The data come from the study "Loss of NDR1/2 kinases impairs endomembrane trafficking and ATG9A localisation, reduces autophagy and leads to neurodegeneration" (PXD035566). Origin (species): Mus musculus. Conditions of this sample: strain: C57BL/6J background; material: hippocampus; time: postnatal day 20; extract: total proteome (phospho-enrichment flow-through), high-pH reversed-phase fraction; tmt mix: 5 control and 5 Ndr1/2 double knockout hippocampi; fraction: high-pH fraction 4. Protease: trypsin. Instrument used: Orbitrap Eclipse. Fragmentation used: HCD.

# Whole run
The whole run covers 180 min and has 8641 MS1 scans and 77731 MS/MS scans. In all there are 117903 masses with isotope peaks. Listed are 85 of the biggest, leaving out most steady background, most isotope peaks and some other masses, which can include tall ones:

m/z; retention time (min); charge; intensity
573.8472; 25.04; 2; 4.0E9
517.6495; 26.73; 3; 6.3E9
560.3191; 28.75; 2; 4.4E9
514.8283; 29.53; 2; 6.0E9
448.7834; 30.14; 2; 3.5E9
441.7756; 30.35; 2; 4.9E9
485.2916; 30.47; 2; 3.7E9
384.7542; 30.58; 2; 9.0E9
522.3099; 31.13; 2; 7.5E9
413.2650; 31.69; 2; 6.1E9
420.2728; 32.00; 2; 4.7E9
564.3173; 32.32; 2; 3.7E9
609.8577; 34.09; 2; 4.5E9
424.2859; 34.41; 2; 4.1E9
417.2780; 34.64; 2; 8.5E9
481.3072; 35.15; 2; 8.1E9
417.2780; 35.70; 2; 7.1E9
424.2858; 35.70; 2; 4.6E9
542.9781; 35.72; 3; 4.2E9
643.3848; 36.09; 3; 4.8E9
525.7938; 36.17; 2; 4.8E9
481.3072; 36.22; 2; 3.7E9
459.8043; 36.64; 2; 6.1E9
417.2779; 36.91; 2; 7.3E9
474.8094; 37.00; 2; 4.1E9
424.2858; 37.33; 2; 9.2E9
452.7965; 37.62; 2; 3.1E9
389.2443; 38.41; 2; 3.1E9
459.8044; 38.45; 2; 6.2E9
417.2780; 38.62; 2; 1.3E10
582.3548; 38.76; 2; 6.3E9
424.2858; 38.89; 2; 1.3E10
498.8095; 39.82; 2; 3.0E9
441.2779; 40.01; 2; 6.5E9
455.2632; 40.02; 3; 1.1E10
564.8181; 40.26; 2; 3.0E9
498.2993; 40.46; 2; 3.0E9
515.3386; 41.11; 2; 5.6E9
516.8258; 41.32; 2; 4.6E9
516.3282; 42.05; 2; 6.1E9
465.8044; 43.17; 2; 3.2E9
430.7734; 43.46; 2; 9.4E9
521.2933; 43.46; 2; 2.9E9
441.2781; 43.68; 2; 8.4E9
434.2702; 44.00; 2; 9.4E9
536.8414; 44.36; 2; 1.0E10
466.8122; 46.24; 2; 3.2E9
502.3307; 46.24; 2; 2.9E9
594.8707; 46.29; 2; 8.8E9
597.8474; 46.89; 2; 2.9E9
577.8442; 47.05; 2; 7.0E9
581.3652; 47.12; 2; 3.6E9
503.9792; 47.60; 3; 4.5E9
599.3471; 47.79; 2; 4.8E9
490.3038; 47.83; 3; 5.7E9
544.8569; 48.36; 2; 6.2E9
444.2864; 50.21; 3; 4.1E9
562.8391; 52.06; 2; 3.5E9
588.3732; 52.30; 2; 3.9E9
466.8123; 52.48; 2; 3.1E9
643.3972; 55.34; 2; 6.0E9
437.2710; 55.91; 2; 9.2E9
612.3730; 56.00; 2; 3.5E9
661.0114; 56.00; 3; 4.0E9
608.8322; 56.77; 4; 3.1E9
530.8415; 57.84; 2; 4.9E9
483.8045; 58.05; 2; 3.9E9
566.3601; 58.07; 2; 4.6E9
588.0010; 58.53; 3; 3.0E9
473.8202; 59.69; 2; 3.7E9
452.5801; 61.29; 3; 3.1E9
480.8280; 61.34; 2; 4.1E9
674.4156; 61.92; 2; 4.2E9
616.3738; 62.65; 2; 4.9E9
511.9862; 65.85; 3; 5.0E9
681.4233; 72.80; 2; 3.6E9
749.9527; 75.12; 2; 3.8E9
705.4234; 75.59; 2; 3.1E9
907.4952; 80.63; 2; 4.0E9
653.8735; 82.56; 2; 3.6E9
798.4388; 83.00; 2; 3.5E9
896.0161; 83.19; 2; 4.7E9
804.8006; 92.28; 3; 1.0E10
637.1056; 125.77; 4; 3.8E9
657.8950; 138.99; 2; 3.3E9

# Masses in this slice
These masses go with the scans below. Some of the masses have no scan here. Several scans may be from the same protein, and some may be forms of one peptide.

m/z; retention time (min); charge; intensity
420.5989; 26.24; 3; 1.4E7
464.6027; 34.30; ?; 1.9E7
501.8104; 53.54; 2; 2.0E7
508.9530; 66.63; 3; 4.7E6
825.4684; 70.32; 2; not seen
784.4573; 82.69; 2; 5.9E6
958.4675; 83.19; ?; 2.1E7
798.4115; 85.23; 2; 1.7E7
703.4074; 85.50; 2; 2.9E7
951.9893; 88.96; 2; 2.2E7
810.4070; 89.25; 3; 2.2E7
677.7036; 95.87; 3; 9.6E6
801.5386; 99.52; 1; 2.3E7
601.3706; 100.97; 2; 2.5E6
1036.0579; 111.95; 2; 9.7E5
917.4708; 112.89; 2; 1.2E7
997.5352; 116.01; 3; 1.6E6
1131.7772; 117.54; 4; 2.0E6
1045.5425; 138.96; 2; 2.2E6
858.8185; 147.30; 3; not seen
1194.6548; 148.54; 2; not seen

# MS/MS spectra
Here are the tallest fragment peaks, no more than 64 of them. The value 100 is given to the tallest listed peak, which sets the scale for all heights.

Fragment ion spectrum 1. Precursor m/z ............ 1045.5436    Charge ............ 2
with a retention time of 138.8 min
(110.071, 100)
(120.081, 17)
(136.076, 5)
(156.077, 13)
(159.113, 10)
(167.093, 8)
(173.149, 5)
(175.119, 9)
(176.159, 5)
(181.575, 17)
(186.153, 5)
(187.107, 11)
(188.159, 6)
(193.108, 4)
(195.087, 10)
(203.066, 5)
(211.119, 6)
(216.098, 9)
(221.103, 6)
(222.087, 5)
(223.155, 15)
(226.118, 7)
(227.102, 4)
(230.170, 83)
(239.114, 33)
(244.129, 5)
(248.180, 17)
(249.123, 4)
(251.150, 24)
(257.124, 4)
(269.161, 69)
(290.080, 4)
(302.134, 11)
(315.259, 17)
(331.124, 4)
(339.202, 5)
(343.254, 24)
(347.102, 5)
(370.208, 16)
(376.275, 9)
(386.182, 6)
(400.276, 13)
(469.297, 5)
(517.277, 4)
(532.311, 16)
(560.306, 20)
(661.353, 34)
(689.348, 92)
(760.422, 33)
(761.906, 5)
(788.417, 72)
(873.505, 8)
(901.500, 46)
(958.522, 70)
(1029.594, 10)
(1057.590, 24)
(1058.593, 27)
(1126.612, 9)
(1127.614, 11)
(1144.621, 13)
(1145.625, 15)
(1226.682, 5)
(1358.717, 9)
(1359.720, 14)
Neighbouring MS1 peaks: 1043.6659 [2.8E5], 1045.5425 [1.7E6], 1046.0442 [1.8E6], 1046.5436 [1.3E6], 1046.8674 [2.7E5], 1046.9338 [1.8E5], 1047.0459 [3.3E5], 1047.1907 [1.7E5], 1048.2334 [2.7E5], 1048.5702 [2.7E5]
Candidate peptides:
  (tmt)-LGC(cam)EVLGVSVDSQFTHL - near certain
Source protein: Peroxiredoxin-2 (Prdx2, Q61171)
Peak identities: 269.161 = y2+ | 370.208 = y3+ | 517.277 = y4+ | 343.254 = b1+ | 400.276 = b2+ | 560.306 = b3+ | 689.348 = b4+ | 788.417 = b5+ | 901.500 = b6+ | 958.522 = b7+ | 1057.590 = b8+ | 1144.621 = b9+ | 1358.717 = b11+ | 251.150 = y2-H2O+ | 1126.612 = b9-H2O+ | 315.259 = a1+ | 532.311 = a3+ | 661.353 = a4+ | 760.422 = a5+ | 873.505 = a6+ | 1029.594 = a8+ | 159.113 = int. VS-CO | 187.107 = int. VS | 203.066 = int. DS | 211.119 = int. TH-CO | 216.098 = int. SQ | 221.103 = int. TH-H2O | 226.118 = int. GVS-H2O | 239.114 = int. TH | 244.129 = int. GVS | 249.123 = int. FT | 290.080 = int. C(cam)E | 302.134 = int. SVD | 331.124 = int. DSQ | 347.102 = int. GC(cam)E | 386.182 = int. FTH | 110.071 = immonium H | 120.081 = immonium F | 230.170 = whole tag | 1058.593 = b8+ iso1 | 1127.614 = b9-H2O+ iso1 | 1145.625 = b9+ iso1 | 1359.720 = b11+ iso1

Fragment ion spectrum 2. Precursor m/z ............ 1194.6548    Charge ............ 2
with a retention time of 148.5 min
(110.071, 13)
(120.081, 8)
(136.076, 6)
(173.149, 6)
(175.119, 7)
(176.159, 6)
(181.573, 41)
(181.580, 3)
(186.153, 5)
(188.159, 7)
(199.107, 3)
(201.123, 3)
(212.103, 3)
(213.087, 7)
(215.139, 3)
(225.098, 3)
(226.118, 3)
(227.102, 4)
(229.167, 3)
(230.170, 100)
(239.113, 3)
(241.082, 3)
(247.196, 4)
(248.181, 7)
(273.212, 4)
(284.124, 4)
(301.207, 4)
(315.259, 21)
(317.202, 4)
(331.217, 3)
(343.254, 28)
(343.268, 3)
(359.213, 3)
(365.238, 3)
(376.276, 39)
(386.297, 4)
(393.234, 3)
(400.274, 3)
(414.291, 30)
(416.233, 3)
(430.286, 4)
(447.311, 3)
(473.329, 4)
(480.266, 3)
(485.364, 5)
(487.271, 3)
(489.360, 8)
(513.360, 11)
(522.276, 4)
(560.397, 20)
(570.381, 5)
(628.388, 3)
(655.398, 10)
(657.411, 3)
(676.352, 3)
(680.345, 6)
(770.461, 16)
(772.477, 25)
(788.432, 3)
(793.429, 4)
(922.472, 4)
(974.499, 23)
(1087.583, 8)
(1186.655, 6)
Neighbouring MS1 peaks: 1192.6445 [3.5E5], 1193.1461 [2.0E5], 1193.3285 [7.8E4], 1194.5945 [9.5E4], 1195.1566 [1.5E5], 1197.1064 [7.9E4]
Candidate peptides: unidentified

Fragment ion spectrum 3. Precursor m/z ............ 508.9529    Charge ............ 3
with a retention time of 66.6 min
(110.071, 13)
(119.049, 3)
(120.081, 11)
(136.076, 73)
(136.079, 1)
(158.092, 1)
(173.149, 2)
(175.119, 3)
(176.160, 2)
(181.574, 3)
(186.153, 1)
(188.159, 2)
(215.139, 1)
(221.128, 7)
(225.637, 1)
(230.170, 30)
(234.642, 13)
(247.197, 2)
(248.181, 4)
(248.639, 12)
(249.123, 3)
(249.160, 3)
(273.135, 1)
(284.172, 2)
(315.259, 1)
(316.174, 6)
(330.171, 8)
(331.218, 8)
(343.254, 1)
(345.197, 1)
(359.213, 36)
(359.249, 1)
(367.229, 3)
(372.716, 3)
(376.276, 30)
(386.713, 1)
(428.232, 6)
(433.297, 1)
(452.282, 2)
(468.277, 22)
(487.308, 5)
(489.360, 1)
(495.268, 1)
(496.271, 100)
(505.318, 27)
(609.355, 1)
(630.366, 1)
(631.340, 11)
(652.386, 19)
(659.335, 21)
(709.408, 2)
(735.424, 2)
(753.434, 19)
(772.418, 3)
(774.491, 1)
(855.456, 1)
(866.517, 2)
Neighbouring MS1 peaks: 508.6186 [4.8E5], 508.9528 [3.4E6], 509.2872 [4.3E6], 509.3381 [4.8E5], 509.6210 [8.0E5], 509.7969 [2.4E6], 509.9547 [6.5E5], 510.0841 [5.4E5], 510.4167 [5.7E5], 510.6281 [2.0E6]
Candidate peptides:
  (tmt)-EHYLTFEK(tmt) - near certain
Source protein: PH and SEC7 domain-containing protein 2 (Psd2, Q6P1I6)
Peak identities: 376.276 = y1+ | 505.318 = y2+ | 652.386 = y3+ | 753.434 = y4+ | 866.517 = y5+ | 359.213 = b1+ | 496.271 = b2+ | 248.639 = b2++ | 659.335 = b3+ | 330.171 = b3++ | 772.418 = b4+ | 386.713 = b4++ | 359.249 = y1-NH3+ | 487.308 = y2-H2O+ | 735.424 = y4-H2O+ | 855.456 = b5-H2O+ | 428.232 = b5-H2O++ | 331.218 = a1+ | 468.277 = a2+ | 631.340 = a3+ | 215.139 = int. LT | 221.128 = int. TF-CO | 249.123 = int. TF | 110.071 = immonium H | 120.081 = immonium F | 136.076 = immonium Y | 230.170 = whole tag

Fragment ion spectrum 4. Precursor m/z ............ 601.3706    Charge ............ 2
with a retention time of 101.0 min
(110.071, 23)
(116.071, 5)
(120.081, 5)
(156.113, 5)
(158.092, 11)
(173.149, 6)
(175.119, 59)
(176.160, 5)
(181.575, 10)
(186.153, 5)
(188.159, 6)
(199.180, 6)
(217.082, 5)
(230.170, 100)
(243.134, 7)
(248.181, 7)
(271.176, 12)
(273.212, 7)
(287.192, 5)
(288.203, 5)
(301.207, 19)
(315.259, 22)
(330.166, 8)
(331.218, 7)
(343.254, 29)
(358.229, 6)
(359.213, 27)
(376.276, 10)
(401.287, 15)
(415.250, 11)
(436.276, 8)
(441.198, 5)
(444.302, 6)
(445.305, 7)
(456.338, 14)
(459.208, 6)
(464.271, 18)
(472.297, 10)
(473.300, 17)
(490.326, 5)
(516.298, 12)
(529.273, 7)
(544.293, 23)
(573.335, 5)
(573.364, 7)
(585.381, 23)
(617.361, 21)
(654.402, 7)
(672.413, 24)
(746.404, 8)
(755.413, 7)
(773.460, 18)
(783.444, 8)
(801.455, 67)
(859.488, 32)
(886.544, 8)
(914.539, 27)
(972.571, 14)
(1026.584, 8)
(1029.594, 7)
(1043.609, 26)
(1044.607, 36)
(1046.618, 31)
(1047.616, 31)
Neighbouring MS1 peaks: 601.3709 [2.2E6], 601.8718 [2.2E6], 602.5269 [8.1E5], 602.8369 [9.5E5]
Candidate peptides:
  (tmt)-ILESELLR - near certain
Source protein: PH and SEC7 domain-containing protein 2 (Psd2, Q6P1I6)
Peak identities: 175.119 = y1+ | 288.203 = y2+ | 401.287 = y3+ | 617.361 = y5+ | 746.404 = y6+ | 859.488 = y7+ | 343.254 = b1+ | 456.338 = b2+ | 585.381 = b3+ | 672.413 = b4+ | 801.455 = b5+ | 914.539 = b6+ | 158.092 = y1-NH3+ | 271.176 = y2-NH3+ | 654.402 = b4-H2O+ | 783.444 = b5-H2O+ | 315.259 = a1+ | 773.460 = a5+ | 886.544 = a6+ | 330.166 = int. LES | 459.208 = int. LESE | 230.170 = whole tag

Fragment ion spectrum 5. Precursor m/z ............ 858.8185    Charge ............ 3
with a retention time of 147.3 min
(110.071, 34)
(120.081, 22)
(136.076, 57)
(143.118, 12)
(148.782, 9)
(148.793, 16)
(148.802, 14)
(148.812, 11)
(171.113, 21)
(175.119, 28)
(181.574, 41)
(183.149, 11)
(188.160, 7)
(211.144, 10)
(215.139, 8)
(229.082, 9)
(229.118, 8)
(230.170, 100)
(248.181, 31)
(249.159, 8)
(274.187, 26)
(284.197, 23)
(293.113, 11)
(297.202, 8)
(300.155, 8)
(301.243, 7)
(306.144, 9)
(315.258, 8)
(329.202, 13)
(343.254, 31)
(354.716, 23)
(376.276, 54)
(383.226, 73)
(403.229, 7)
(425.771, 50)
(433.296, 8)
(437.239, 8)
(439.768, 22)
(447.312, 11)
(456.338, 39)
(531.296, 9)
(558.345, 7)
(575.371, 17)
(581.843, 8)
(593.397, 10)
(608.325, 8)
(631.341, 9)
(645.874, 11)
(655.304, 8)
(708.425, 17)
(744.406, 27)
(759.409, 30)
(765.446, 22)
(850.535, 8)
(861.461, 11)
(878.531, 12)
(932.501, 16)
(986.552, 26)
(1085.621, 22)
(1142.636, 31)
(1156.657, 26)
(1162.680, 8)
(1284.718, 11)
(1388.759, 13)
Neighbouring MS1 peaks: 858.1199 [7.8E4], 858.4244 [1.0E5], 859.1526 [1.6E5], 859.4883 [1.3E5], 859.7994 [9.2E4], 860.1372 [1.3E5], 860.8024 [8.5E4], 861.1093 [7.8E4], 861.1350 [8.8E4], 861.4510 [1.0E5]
Candidate peptides:
  (tmt)-LIHDGILGNQQAVELLVEEVR - near certain
Source protein: Nesprin-2 (Syne2, Q6ZWQ0)
Peak identities: 175.119 = y1+ | 274.187 = y2+ | 403.229 = y3+ | 631.341 = y5+ | 986.552 = y8+ | 1085.621 = y9+ | 1156.657 = y10+ | 1284.718 = y11+ | 343.254 = b1+ | 456.338 = b2+ | 593.397 = b3+ | 297.202 = b3++ | 708.425 = b4+ | 354.716 = b4++ | 765.446 = b5+ | 383.226 = b5++ | 878.531 = b6+ | 439.768 = b6++ | 1162.680 = b9+ | 581.843 = b9++ | 645.874 = b10++ | 315.258 = a1+ | 850.535 = a6+ | 143.118 = int. GI-CO | 171.113 = int. GI | 229.118 = int. VE | 284.197 = int. GIL | 300.155 = int. AVE | 110.071 = immonium H | 230.170 = whole tag

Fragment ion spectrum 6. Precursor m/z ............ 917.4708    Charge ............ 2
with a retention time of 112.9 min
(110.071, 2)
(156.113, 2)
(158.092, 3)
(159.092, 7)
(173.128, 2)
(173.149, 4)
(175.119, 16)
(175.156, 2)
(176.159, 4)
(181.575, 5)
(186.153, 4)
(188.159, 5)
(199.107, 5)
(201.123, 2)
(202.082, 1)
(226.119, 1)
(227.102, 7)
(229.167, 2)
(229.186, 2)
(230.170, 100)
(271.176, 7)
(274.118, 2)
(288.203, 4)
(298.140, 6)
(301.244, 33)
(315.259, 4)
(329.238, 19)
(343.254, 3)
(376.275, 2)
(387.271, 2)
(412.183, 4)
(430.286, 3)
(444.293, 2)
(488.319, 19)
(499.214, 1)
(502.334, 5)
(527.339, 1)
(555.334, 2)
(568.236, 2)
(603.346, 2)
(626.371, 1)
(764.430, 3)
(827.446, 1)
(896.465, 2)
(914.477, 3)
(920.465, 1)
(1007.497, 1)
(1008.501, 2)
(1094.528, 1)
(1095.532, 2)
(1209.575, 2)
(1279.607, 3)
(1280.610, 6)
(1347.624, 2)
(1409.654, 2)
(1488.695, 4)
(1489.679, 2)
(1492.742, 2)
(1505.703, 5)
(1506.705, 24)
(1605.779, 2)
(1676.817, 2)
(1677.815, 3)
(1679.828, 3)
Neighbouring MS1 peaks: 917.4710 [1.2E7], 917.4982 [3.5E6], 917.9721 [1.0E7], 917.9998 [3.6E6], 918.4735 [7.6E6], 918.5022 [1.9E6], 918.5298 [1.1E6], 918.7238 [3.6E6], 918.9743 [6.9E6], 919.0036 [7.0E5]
Candidate peptides:
  (tmt)-VPEANSSWMDTVIR - near certain
Source protein: Dihydrolipoyllysine-residue acetyltransferase component of pyruvate dehydrogenase complex, mitochondrial (Dlat, Q8BMF4)
Peak identities: 175.119 = y1+ | 288.203 = y2+ | 387.271 = y3+ | 488.319 = y4+ | 603.346 = y5+ | 920.465 = y7+ | 1007.497 = y8+ | 1094.528 = y9+ | 1279.607 = y11+ | 1505.703 = y13+ | 329.238 = b1+ | 555.334 = b3+ | 626.371 = b4+ | 827.446 = b6+ | 914.477 = b7+ | 158.092 = y1-NH3+ | 271.176 = y2-NH3+ | 896.465 = b7-H2O+ | 301.244 = a1+ | 527.339 = a3+ | 298.140 = int. PEA | 412.183 = int. PEAN | 499.214 = int. PEANS | 159.092 = immonium W | 230.170 = whole tag

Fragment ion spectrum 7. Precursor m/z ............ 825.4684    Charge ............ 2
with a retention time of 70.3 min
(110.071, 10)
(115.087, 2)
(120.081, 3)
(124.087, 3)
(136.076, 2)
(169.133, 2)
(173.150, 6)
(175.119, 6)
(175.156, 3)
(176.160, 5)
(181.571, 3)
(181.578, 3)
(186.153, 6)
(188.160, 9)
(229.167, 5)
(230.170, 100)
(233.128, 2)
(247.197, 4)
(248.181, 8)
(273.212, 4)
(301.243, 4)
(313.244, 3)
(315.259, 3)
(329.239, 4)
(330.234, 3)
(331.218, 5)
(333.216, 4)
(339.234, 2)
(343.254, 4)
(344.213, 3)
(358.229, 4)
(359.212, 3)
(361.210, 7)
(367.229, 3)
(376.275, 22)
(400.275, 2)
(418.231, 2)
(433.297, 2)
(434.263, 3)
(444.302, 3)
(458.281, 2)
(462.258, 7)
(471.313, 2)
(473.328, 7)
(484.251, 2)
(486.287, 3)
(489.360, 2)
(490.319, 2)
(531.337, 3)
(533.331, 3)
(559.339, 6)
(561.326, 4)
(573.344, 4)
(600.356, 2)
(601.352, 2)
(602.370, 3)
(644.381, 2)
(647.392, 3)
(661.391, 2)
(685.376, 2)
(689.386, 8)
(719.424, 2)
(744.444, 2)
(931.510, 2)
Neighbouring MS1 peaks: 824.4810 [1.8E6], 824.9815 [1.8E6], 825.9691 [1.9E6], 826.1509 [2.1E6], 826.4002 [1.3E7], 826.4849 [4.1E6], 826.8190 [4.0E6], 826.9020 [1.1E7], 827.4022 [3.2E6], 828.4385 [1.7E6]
Candidate peptides:
  (tmt)-MTVQLETQNK(tmt) - near certain
Source protein: Biliverdin reductase A (Blvra, Q9CY64)
Peak identities: 376.275 = y1+ | 490.319 = y2+ | 719.424 = y4+ | 361.210 = b1+ | 462.258 = b2+ | 561.326 = b3+ | 689.386 = b4+ | 931.510 = b6+ | 601.352 = y3-NH3+ | 333.216 = a1+ | 434.263 = a2+ | 533.331 = a3+ | 661.391 = a4+ | 230.170 = whole tag

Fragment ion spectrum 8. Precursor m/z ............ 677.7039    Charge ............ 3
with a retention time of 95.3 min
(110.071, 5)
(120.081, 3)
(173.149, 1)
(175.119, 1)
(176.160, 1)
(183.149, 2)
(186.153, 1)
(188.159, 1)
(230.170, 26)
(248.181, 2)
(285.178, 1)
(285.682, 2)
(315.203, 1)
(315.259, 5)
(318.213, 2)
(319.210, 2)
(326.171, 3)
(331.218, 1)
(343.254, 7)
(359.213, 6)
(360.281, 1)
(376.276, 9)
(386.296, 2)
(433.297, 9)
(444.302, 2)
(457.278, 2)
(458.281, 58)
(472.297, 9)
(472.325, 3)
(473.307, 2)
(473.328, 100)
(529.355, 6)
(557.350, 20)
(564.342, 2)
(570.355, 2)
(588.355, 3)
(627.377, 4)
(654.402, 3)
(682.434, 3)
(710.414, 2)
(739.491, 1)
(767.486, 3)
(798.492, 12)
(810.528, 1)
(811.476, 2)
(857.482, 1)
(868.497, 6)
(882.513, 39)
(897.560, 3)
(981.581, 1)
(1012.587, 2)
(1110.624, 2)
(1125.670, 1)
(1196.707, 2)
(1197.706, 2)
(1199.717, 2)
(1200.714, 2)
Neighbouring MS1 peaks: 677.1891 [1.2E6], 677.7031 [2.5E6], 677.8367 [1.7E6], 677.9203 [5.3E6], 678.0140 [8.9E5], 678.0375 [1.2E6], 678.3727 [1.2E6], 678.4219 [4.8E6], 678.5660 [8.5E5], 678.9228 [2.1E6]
Candidate peptides:
  (tmt)-EIPIEGLEFM(ox)GHGK(tmt) - near certain
Source protein: TP53-regulated inhibitor of apoptosis 1 (Triap1, Q9D8Z2)
Peak identities: 376.276 = y1+ | 433.297 = y2+ | 570.355 = y3+ | 285.682 = y3++ | 627.377 = y4+ | 359.213 = b1+ | 472.297 = b2+ | 682.434 = b4+ | 811.476 = b5+ | 868.497 = b6+ | 981.581 = b7+ | 1110.624 = b8+ | 710.414 = y5-CH4SO+ | 857.482 = y6-CH4SO+ | 331.218 = a1+ | 444.302 = a2+ | 110.071 = immonium H | 120.081 = immonium F | 230.170 = whole tag

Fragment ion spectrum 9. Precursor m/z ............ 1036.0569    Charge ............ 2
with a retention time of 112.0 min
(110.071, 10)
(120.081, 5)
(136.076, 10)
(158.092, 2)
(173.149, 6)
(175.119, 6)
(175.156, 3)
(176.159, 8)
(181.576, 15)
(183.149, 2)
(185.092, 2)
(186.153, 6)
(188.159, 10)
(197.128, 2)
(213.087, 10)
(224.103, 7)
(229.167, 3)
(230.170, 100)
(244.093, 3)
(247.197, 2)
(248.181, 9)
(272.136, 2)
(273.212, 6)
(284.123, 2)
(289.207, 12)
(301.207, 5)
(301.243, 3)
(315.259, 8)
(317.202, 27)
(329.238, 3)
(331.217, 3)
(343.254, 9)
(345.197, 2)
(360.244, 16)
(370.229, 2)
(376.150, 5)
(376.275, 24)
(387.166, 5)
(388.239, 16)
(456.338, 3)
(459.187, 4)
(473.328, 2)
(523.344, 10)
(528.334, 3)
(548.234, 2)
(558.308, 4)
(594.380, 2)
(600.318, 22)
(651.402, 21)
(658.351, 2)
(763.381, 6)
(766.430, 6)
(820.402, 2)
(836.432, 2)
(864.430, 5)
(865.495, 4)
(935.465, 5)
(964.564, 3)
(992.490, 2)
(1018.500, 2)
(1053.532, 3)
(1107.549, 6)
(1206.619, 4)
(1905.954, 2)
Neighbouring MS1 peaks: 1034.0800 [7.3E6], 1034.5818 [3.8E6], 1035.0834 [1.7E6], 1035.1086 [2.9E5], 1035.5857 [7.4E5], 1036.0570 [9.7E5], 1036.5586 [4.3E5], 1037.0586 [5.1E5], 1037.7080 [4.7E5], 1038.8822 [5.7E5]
Candidate peptides: unidentified

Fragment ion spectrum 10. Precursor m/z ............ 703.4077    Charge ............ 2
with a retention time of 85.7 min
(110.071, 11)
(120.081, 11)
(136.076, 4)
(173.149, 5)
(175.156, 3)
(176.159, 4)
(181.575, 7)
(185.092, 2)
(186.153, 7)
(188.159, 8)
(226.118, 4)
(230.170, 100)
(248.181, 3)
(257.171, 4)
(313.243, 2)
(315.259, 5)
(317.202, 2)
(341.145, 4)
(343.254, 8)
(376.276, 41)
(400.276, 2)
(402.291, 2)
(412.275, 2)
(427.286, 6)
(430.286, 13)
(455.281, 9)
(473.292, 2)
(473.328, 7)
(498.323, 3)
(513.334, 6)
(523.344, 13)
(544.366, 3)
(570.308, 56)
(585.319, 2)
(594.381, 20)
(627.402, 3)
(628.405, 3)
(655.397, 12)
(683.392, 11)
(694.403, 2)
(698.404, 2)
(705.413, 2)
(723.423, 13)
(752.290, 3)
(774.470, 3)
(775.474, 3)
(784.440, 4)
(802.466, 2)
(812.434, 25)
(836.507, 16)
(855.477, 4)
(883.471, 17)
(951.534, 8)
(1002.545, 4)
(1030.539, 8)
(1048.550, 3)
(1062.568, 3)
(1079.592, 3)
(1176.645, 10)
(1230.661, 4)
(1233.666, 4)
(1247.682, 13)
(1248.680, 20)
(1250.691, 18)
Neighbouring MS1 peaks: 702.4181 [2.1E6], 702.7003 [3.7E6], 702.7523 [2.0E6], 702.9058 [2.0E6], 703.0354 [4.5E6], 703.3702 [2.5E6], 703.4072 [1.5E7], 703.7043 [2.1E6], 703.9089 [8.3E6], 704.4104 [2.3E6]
Candidate peptides:
  (tmt)-PQDIEAFK(tmt) - near certain
Source protein: Dihydrolipoyllysine-residue acetyltransferase component of pyruvate dehydrogenase complex, mitochondrial (Dlat, Q8BMF4)
Peak identities: 376.276 = y1+ | 523.344 = y2+ | 594.381 = y3+ | 723.423 = y4+ | 836.507 = y5+ | 951.534 = y6+ | 1079.592 = y7+ | 455.281 = b2+ | 570.308 = b3+ | 683.392 = b4+ | 812.434 = b5+ | 883.471 = b6+ | 1030.539 = b7+ | 705.413 = y4-H2O+ | 1062.568 = y7-NH3+ | 427.286 = a2+ | 655.397 = a4+ | 784.440 = a5+ | 855.477 = a6+ | 1002.545 = a7+ | 694.403 = prec-H2O++ | 120.081 = immonium F | 230.170 = whole tag

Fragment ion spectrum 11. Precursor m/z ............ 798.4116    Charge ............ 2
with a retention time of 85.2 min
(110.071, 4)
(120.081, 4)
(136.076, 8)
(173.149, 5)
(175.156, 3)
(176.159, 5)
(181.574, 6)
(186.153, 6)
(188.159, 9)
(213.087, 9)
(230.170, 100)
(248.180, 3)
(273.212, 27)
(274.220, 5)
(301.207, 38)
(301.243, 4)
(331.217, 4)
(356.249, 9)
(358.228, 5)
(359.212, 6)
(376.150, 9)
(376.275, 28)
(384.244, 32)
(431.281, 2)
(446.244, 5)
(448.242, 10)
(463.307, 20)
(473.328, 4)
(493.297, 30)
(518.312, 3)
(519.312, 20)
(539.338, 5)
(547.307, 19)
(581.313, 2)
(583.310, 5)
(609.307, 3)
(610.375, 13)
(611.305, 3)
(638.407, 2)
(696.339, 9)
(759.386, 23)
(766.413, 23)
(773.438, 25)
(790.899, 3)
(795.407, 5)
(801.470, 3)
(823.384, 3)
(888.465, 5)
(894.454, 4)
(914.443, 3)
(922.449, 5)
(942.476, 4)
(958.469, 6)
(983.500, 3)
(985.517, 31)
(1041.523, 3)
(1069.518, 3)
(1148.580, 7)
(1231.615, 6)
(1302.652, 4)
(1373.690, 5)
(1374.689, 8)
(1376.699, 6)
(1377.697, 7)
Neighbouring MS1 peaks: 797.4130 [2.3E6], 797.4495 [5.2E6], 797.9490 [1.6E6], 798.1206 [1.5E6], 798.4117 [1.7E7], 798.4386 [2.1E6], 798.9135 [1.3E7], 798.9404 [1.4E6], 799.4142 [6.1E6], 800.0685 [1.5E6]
Candidate peptides:
  (tmt)-AM(ox)YPDYFSK(tmt) - near certain
Source protein: NADH dehydrogenase [ubiquinone] 1 beta subcomplex subunit 9 (Ndufb9, Q9CQJ8)
Peak identities: 376.275 = y1+ | 463.307 = y2+ | 610.375 = y3+ | 773.438 = y4+ | 888.465 = y5+ | 985.517 = y6+ | 1148.580 = y7+ | 301.207 = b1+ | 448.242 = b2+ | 611.305 = b3+ | 823.384 = b5+ | 1231.615 = y8-CH4SO+ | 384.244 = b2-CH4SO+ | 547.307 = b3-CH4SO+ | 759.386 = b5-CH4SO+ | 922.449 = b6-CH4SO+ | 1069.518 = b7-CH4SO+ | 273.212 = a1+ | 583.310 = a3+ | 766.413 = prec-CH4SO++ | 376.150 = int. YPD | 120.081 = immonium F | 136.076 = immonium Y | 230.170 = whole tag
Likely also present: (tmt)-ESYSVYVYK(tmt)/2 at m/z 798.44, with 446.244 = b2+ | 539.338 = y2+ | 609.307 = b3+ | 638.407 = y3+ | 696.339 = b4+ | 795.407 = b5+ | 801.470 = y4+ | 958.469 = b6+

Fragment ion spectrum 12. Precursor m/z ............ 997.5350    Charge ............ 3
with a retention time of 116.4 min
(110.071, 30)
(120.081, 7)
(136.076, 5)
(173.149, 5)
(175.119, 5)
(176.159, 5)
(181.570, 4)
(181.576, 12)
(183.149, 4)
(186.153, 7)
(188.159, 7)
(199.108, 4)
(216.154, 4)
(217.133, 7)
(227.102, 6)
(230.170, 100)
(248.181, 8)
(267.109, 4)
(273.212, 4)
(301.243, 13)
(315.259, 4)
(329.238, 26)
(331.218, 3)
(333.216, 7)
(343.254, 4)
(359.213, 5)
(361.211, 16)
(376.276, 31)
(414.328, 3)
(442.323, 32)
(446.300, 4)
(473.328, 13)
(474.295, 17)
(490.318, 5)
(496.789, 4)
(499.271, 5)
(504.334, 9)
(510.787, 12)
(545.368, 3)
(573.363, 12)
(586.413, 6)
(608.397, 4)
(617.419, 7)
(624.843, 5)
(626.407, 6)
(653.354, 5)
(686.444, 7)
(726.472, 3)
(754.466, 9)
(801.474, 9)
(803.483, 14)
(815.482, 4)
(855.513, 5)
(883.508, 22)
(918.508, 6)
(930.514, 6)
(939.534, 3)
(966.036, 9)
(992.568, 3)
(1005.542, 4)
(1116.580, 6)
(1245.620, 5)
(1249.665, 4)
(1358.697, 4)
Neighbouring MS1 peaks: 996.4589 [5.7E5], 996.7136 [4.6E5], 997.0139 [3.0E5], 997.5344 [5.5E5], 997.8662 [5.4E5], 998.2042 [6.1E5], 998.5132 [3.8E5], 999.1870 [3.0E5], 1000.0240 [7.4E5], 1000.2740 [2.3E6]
Candidate peptides: unidentified

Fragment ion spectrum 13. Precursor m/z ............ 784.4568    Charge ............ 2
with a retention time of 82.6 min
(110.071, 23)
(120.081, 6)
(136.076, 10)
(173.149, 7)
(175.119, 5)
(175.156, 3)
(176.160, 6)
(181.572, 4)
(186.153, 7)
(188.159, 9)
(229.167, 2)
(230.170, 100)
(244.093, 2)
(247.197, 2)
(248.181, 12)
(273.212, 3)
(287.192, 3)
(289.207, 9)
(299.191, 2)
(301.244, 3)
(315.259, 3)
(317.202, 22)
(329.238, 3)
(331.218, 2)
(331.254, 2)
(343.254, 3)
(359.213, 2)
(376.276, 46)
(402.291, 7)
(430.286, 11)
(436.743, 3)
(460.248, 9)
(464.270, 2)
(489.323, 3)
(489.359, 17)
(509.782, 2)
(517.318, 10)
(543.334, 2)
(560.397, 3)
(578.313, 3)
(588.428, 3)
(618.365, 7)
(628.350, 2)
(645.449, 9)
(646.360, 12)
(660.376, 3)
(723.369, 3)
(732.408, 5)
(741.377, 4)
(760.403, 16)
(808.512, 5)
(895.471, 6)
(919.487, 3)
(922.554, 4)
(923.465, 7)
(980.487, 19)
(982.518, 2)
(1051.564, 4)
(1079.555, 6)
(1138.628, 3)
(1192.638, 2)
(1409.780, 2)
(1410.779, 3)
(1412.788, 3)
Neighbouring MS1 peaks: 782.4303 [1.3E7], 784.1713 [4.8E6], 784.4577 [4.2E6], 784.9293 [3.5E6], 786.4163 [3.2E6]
Candidate peptides:
  (tmt)-SLSQ(deam)NYGVLK(tmt) - near certain
Source protein: Peroxiredoxin-2 (Prdx2, Q61171)
Peak identities: 376.276 = y1+ | 489.359 = y2+ | 588.428 = y3+ | 645.449 = y4+ | 808.512 = y5+ | 922.554 = y6+ | 1138.628 = y8+ | 317.202 = b1+ | 430.286 = b2+ | 517.318 = b3+ | 646.360 = b4+ | 760.403 = b5+ | 923.465 = b6+ | 980.487 = b7+ | 1079.555 = b8+ | 1192.638 = b9+ | 628.350 = b4-H2O+ | 289.207 = a1+ | 402.291 = a2+ | 489.323 = a3+ | 618.365 = a4+ | 732.408 = a5+ | 895.471 = a6+ | 1051.564 = a8+ | 244.093 = int. Q(deam)N | 136.076 = immonium Y | 230.170 = whole tag

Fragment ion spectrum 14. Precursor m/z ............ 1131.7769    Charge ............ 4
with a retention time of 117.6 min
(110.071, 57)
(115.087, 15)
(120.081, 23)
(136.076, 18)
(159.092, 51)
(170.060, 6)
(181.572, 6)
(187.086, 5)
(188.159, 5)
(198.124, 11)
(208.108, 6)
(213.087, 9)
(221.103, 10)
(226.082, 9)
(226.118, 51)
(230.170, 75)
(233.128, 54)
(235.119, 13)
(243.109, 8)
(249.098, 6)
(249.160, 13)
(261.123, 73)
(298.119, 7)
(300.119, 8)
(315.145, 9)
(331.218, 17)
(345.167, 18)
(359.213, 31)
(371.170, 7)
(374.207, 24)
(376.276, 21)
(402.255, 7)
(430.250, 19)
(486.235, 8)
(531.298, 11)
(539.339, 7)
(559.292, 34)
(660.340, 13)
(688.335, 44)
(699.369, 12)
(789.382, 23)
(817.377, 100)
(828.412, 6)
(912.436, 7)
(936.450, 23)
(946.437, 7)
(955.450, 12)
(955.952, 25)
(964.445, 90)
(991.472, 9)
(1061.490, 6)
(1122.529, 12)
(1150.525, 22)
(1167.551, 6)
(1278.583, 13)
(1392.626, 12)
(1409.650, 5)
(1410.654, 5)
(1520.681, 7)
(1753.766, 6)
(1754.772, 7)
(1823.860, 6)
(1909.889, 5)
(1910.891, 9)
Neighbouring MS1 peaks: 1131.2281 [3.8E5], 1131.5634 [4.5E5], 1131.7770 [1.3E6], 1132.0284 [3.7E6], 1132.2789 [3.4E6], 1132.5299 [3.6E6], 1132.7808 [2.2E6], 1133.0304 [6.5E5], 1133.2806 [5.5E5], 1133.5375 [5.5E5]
Candidate peptides:
  (tmt)-EAEEEFWQNQHPQPYIFPDSPGGTSFERYEC(cam)YK(tmt) - near certain
Source protein: NADH dehydrogenase [ubiquinone] 1 beta subcomplex subunit 9 (Ndufb9, Q9CQJ8)
Peak identities: 376.276 = y1+ | 539.339 = y2+ | 699.369 = y3+ | 828.412 = y4+ | 991.472 = y5+ | 1909.889 = y14+ | 955.450 = y14++ | 1061.490 = y16++ | 359.213 = b1+ | 430.250 = b2+ | 559.292 = b3+ | 688.335 = b4+ | 817.377 = b5+ | 964.445 = b6+ | 1150.525 = b7+ | 1278.583 = b8+ | 1392.626 = b9+ | 1520.681 = b10+ | 946.437 = b6-H2O+ | 331.218 = a1+ | 402.255 = a2+ | 531.298 = a3+ | 660.340 = a4+ | 789.382 = a5+ | 936.450 = a6+ | 1122.529 = a7+ | 198.124 = int. PQ-CO | 213.087 = int. PD | 226.118 = int. PQ | 233.128 = int. PY-CO | 235.119 = int. HP | 243.109 = int. QN | 261.123 = int. PY | 300.119 = int. PDS | 315.145 = int. WQ | 371.170 = int. QNQ | 374.207 = int. PYI | 486.235 = int. PQPY | 110.071 = immonium H | 120.081 = immonium F | 136.076 = immonium Y | 159.092 = immonium W | 230.170 = whole tag | 955.952 = y14++ iso1 | 1910.891 = y14+ iso1

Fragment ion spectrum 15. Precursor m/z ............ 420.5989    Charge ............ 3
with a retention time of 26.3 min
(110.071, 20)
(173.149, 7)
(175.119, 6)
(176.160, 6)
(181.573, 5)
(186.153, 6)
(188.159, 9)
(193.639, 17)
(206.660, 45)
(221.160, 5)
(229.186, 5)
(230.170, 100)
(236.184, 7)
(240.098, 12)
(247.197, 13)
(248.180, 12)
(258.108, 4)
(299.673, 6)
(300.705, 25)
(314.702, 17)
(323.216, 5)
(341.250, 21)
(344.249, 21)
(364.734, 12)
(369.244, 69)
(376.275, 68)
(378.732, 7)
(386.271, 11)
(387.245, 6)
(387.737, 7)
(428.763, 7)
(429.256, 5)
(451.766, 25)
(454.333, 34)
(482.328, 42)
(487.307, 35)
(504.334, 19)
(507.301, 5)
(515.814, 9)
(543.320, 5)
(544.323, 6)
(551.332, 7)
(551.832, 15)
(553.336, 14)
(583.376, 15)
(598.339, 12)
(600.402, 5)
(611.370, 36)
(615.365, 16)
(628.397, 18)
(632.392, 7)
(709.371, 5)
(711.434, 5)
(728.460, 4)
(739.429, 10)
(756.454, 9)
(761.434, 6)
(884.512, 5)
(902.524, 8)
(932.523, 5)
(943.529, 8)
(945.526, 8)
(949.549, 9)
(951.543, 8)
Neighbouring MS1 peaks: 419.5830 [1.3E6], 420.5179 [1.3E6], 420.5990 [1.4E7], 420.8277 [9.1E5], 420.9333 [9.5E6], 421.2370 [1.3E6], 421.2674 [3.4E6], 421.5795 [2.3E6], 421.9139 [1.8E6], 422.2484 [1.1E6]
Candidate peptides:
  (tmt)-RGAIEGAK(tmt) - long shot
Peak identities: 376.275 = y1+ | 504.334 = y3+ | 386.271 = b1+ | 193.639 = b1++ | 756.454 = b5+ | 378.732 = b5++ | 884.512 = b7+ | 487.307 = y3-NH3+ | 615.365 = y4-H2O+ | 739.429 = b5-NH3+ | 728.460 = a5+ | 240.098 = int. EGA-H2O | 258.108 = int. EGA | 230.170 = whole tag

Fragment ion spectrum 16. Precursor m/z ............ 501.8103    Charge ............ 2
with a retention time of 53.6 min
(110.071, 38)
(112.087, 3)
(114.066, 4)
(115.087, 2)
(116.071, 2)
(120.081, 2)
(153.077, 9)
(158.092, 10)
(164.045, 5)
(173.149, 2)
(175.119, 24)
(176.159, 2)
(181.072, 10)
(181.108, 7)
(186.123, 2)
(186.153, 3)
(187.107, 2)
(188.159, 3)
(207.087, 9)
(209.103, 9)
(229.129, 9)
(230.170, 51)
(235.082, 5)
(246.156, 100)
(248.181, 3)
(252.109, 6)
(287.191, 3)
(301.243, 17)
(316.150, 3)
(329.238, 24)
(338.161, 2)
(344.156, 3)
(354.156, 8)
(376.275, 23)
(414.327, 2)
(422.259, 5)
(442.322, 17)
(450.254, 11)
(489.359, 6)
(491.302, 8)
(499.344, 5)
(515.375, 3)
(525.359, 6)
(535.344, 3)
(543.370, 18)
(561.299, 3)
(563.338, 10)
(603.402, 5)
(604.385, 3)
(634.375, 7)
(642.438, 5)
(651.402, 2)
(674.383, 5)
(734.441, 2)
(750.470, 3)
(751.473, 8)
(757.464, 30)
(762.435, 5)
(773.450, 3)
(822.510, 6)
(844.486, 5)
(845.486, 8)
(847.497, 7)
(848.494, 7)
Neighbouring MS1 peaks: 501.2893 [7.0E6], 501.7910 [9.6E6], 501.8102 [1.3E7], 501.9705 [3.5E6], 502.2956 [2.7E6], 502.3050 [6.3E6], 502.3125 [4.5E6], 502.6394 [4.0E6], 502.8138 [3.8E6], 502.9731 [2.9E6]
Candidate peptides:
  (tmt)-VLTVDAR - toss-up
  (tmt)-VITVDAR - toss-up
Source protein: sn-1-specific diacylglycerol lipase ABHD11 (Abhd11, Q8K4F5)
Peak identities, assuming the first: 175.119 = y1+ | 246.156 = y2+ | 561.299 = y5+ | 674.383 = y6+ | 329.238 = b1+ | 442.322 = b2+ | 543.370 = b3+ | 642.438 = b4+ | 757.464 = b5+ | 158.092 = y1-NH3+ | 229.129 = y2-NH3+ | 344.156 = y3-NH3+ | 525.359 = b3-H2O+ | 301.243 = a1+ | 414.327 = a2+ | 515.375 = a3+ | 316.150 = int. TVD | 112.087 = immonium R-NH3 | 230.170 = whole tag

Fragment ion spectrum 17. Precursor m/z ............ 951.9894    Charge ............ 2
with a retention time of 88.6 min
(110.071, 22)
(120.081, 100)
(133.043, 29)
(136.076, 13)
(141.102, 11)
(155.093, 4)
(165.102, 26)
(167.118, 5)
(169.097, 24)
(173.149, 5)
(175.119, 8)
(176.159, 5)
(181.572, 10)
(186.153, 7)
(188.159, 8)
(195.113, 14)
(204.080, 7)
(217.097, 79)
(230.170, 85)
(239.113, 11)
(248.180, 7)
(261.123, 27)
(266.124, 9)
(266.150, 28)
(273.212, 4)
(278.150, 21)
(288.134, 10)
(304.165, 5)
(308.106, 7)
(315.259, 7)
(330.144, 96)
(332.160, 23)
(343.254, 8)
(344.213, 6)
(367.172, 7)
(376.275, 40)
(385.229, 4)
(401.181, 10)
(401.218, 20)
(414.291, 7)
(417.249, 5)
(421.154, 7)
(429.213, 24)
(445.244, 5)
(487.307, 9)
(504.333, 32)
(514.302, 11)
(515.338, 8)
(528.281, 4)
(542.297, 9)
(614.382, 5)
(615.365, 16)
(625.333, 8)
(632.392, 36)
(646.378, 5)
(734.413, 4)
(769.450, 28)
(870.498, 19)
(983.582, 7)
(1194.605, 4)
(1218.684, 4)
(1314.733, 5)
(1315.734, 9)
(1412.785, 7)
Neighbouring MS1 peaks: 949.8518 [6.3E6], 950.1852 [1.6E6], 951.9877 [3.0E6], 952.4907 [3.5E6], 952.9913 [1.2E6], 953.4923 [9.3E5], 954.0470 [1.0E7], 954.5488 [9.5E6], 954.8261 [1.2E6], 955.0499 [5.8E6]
Candidate peptides:
  (ac)-AFC(cam)APPAYLTHQQK(tmt) - near certain
Source protein: NADH dehydrogenase [ubiquinone] 1 beta subcomplex subunit 9 (Ndufb9, Q9CQJ8)
Peak identities: 376.275 = y1+ | 504.333 = y2+ | 632.392 = y3+ | 769.450 = y4+ | 870.498 = y5+ | 983.582 = y6+ | 1314.733 = y9+ | 261.123 = b2+ | 421.154 = b3+ | 487.307 = y2-NH3+ | 614.382 = y3-H2O+ | 615.365 = y3-NH3+ | 266.150 = int. APP | 332.160 = int. PAY | 367.172 = int. THQ | 429.213 = int. PPAY | 445.244 = int. PAYL | 542.297 = int. PPAYL | 110.071 = immonium H | 120.081 = immonium F | 133.043 = immonium C(cam) | 136.076 = immonium Y | 230.170 = whole tag

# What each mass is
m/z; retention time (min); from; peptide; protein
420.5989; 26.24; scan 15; (tmt)-RGAIEGAK(tmt) (only a guess); -
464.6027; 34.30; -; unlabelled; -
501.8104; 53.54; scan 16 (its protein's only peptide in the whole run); (tmt)-VLTVDAR (I or L uncertain); Abhd11 (rests on one peptide)
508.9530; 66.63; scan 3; (tmt)-EHYLTFEK(tmt); Psd2
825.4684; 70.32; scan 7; (tmt)-MTVQLETQNK(tmt); Blvra
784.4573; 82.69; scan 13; (tmt)-SLSQ(deam)NYGVLK(tmt); Prdx2
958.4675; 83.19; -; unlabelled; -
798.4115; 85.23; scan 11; (tmt)-AM(ox)YPDYFSK(tmt); Ndufb9
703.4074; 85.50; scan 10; (tmt)-PQDIEAFK(tmt); Dlat
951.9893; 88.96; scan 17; (ac)-AFC(cam)APPAYLTHQQK(tmt); Ndufb9
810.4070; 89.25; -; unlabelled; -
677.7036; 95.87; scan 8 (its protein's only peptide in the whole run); (tmt)-EIPIEGLEFM(ox)GHGK(tmt); Triap1 (rests on one peptide)
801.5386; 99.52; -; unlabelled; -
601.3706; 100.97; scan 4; (tmt)-ILESELLR; Psd2
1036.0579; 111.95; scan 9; unlabelled; -
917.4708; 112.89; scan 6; (tmt)-VPEANSSWMDTVIR; Dlat
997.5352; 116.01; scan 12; unlabelled; -
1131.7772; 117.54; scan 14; (tmt)-EAEEEFWQNQHPQPYIFPDSPGGTSFERYEC(cam)YK(tmt); Ndufb9
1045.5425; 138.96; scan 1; (tmt)-LGC(cam)EVLGVSVDSQFTHL; Prdx2
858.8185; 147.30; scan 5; (tmt)-LIHDGILGNQQAVELLVEEVR; Syne2
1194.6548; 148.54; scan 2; unlabelled; -

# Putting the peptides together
- Scans 1 and 13: 2 peptides of Peroxiredoxin-2 (Prdx2, Q61171). These scans cover residues 68-84 and 110-119 of its 198 residues.
- Scans 3 and 4: 2 peptides of PH and SEC7 domain-containing protein 2 (Psd2, Q6P1I6). These scans cover residues 141-148 and 695-702 of its 770 residues.
- Scans 6 and 10: 2 peptides of Dihydrolipoyllysine-residue acetyltransferase component of pyruvate dehydrogenase complex, mitochondrial (Dlat, Q8BMF4). These scans cover residues 169-176 and 486-499 of its 642 residues.
- Scans 11, 14 and 17: 3 peptides of NADH dehydrogenase [ubiquinone] 1 beta subcomplex subunit 9 (Ndufb9, Q9CQJ8). These scans cover residues 2-15, 66-98 and 113-121 of its 179 residues.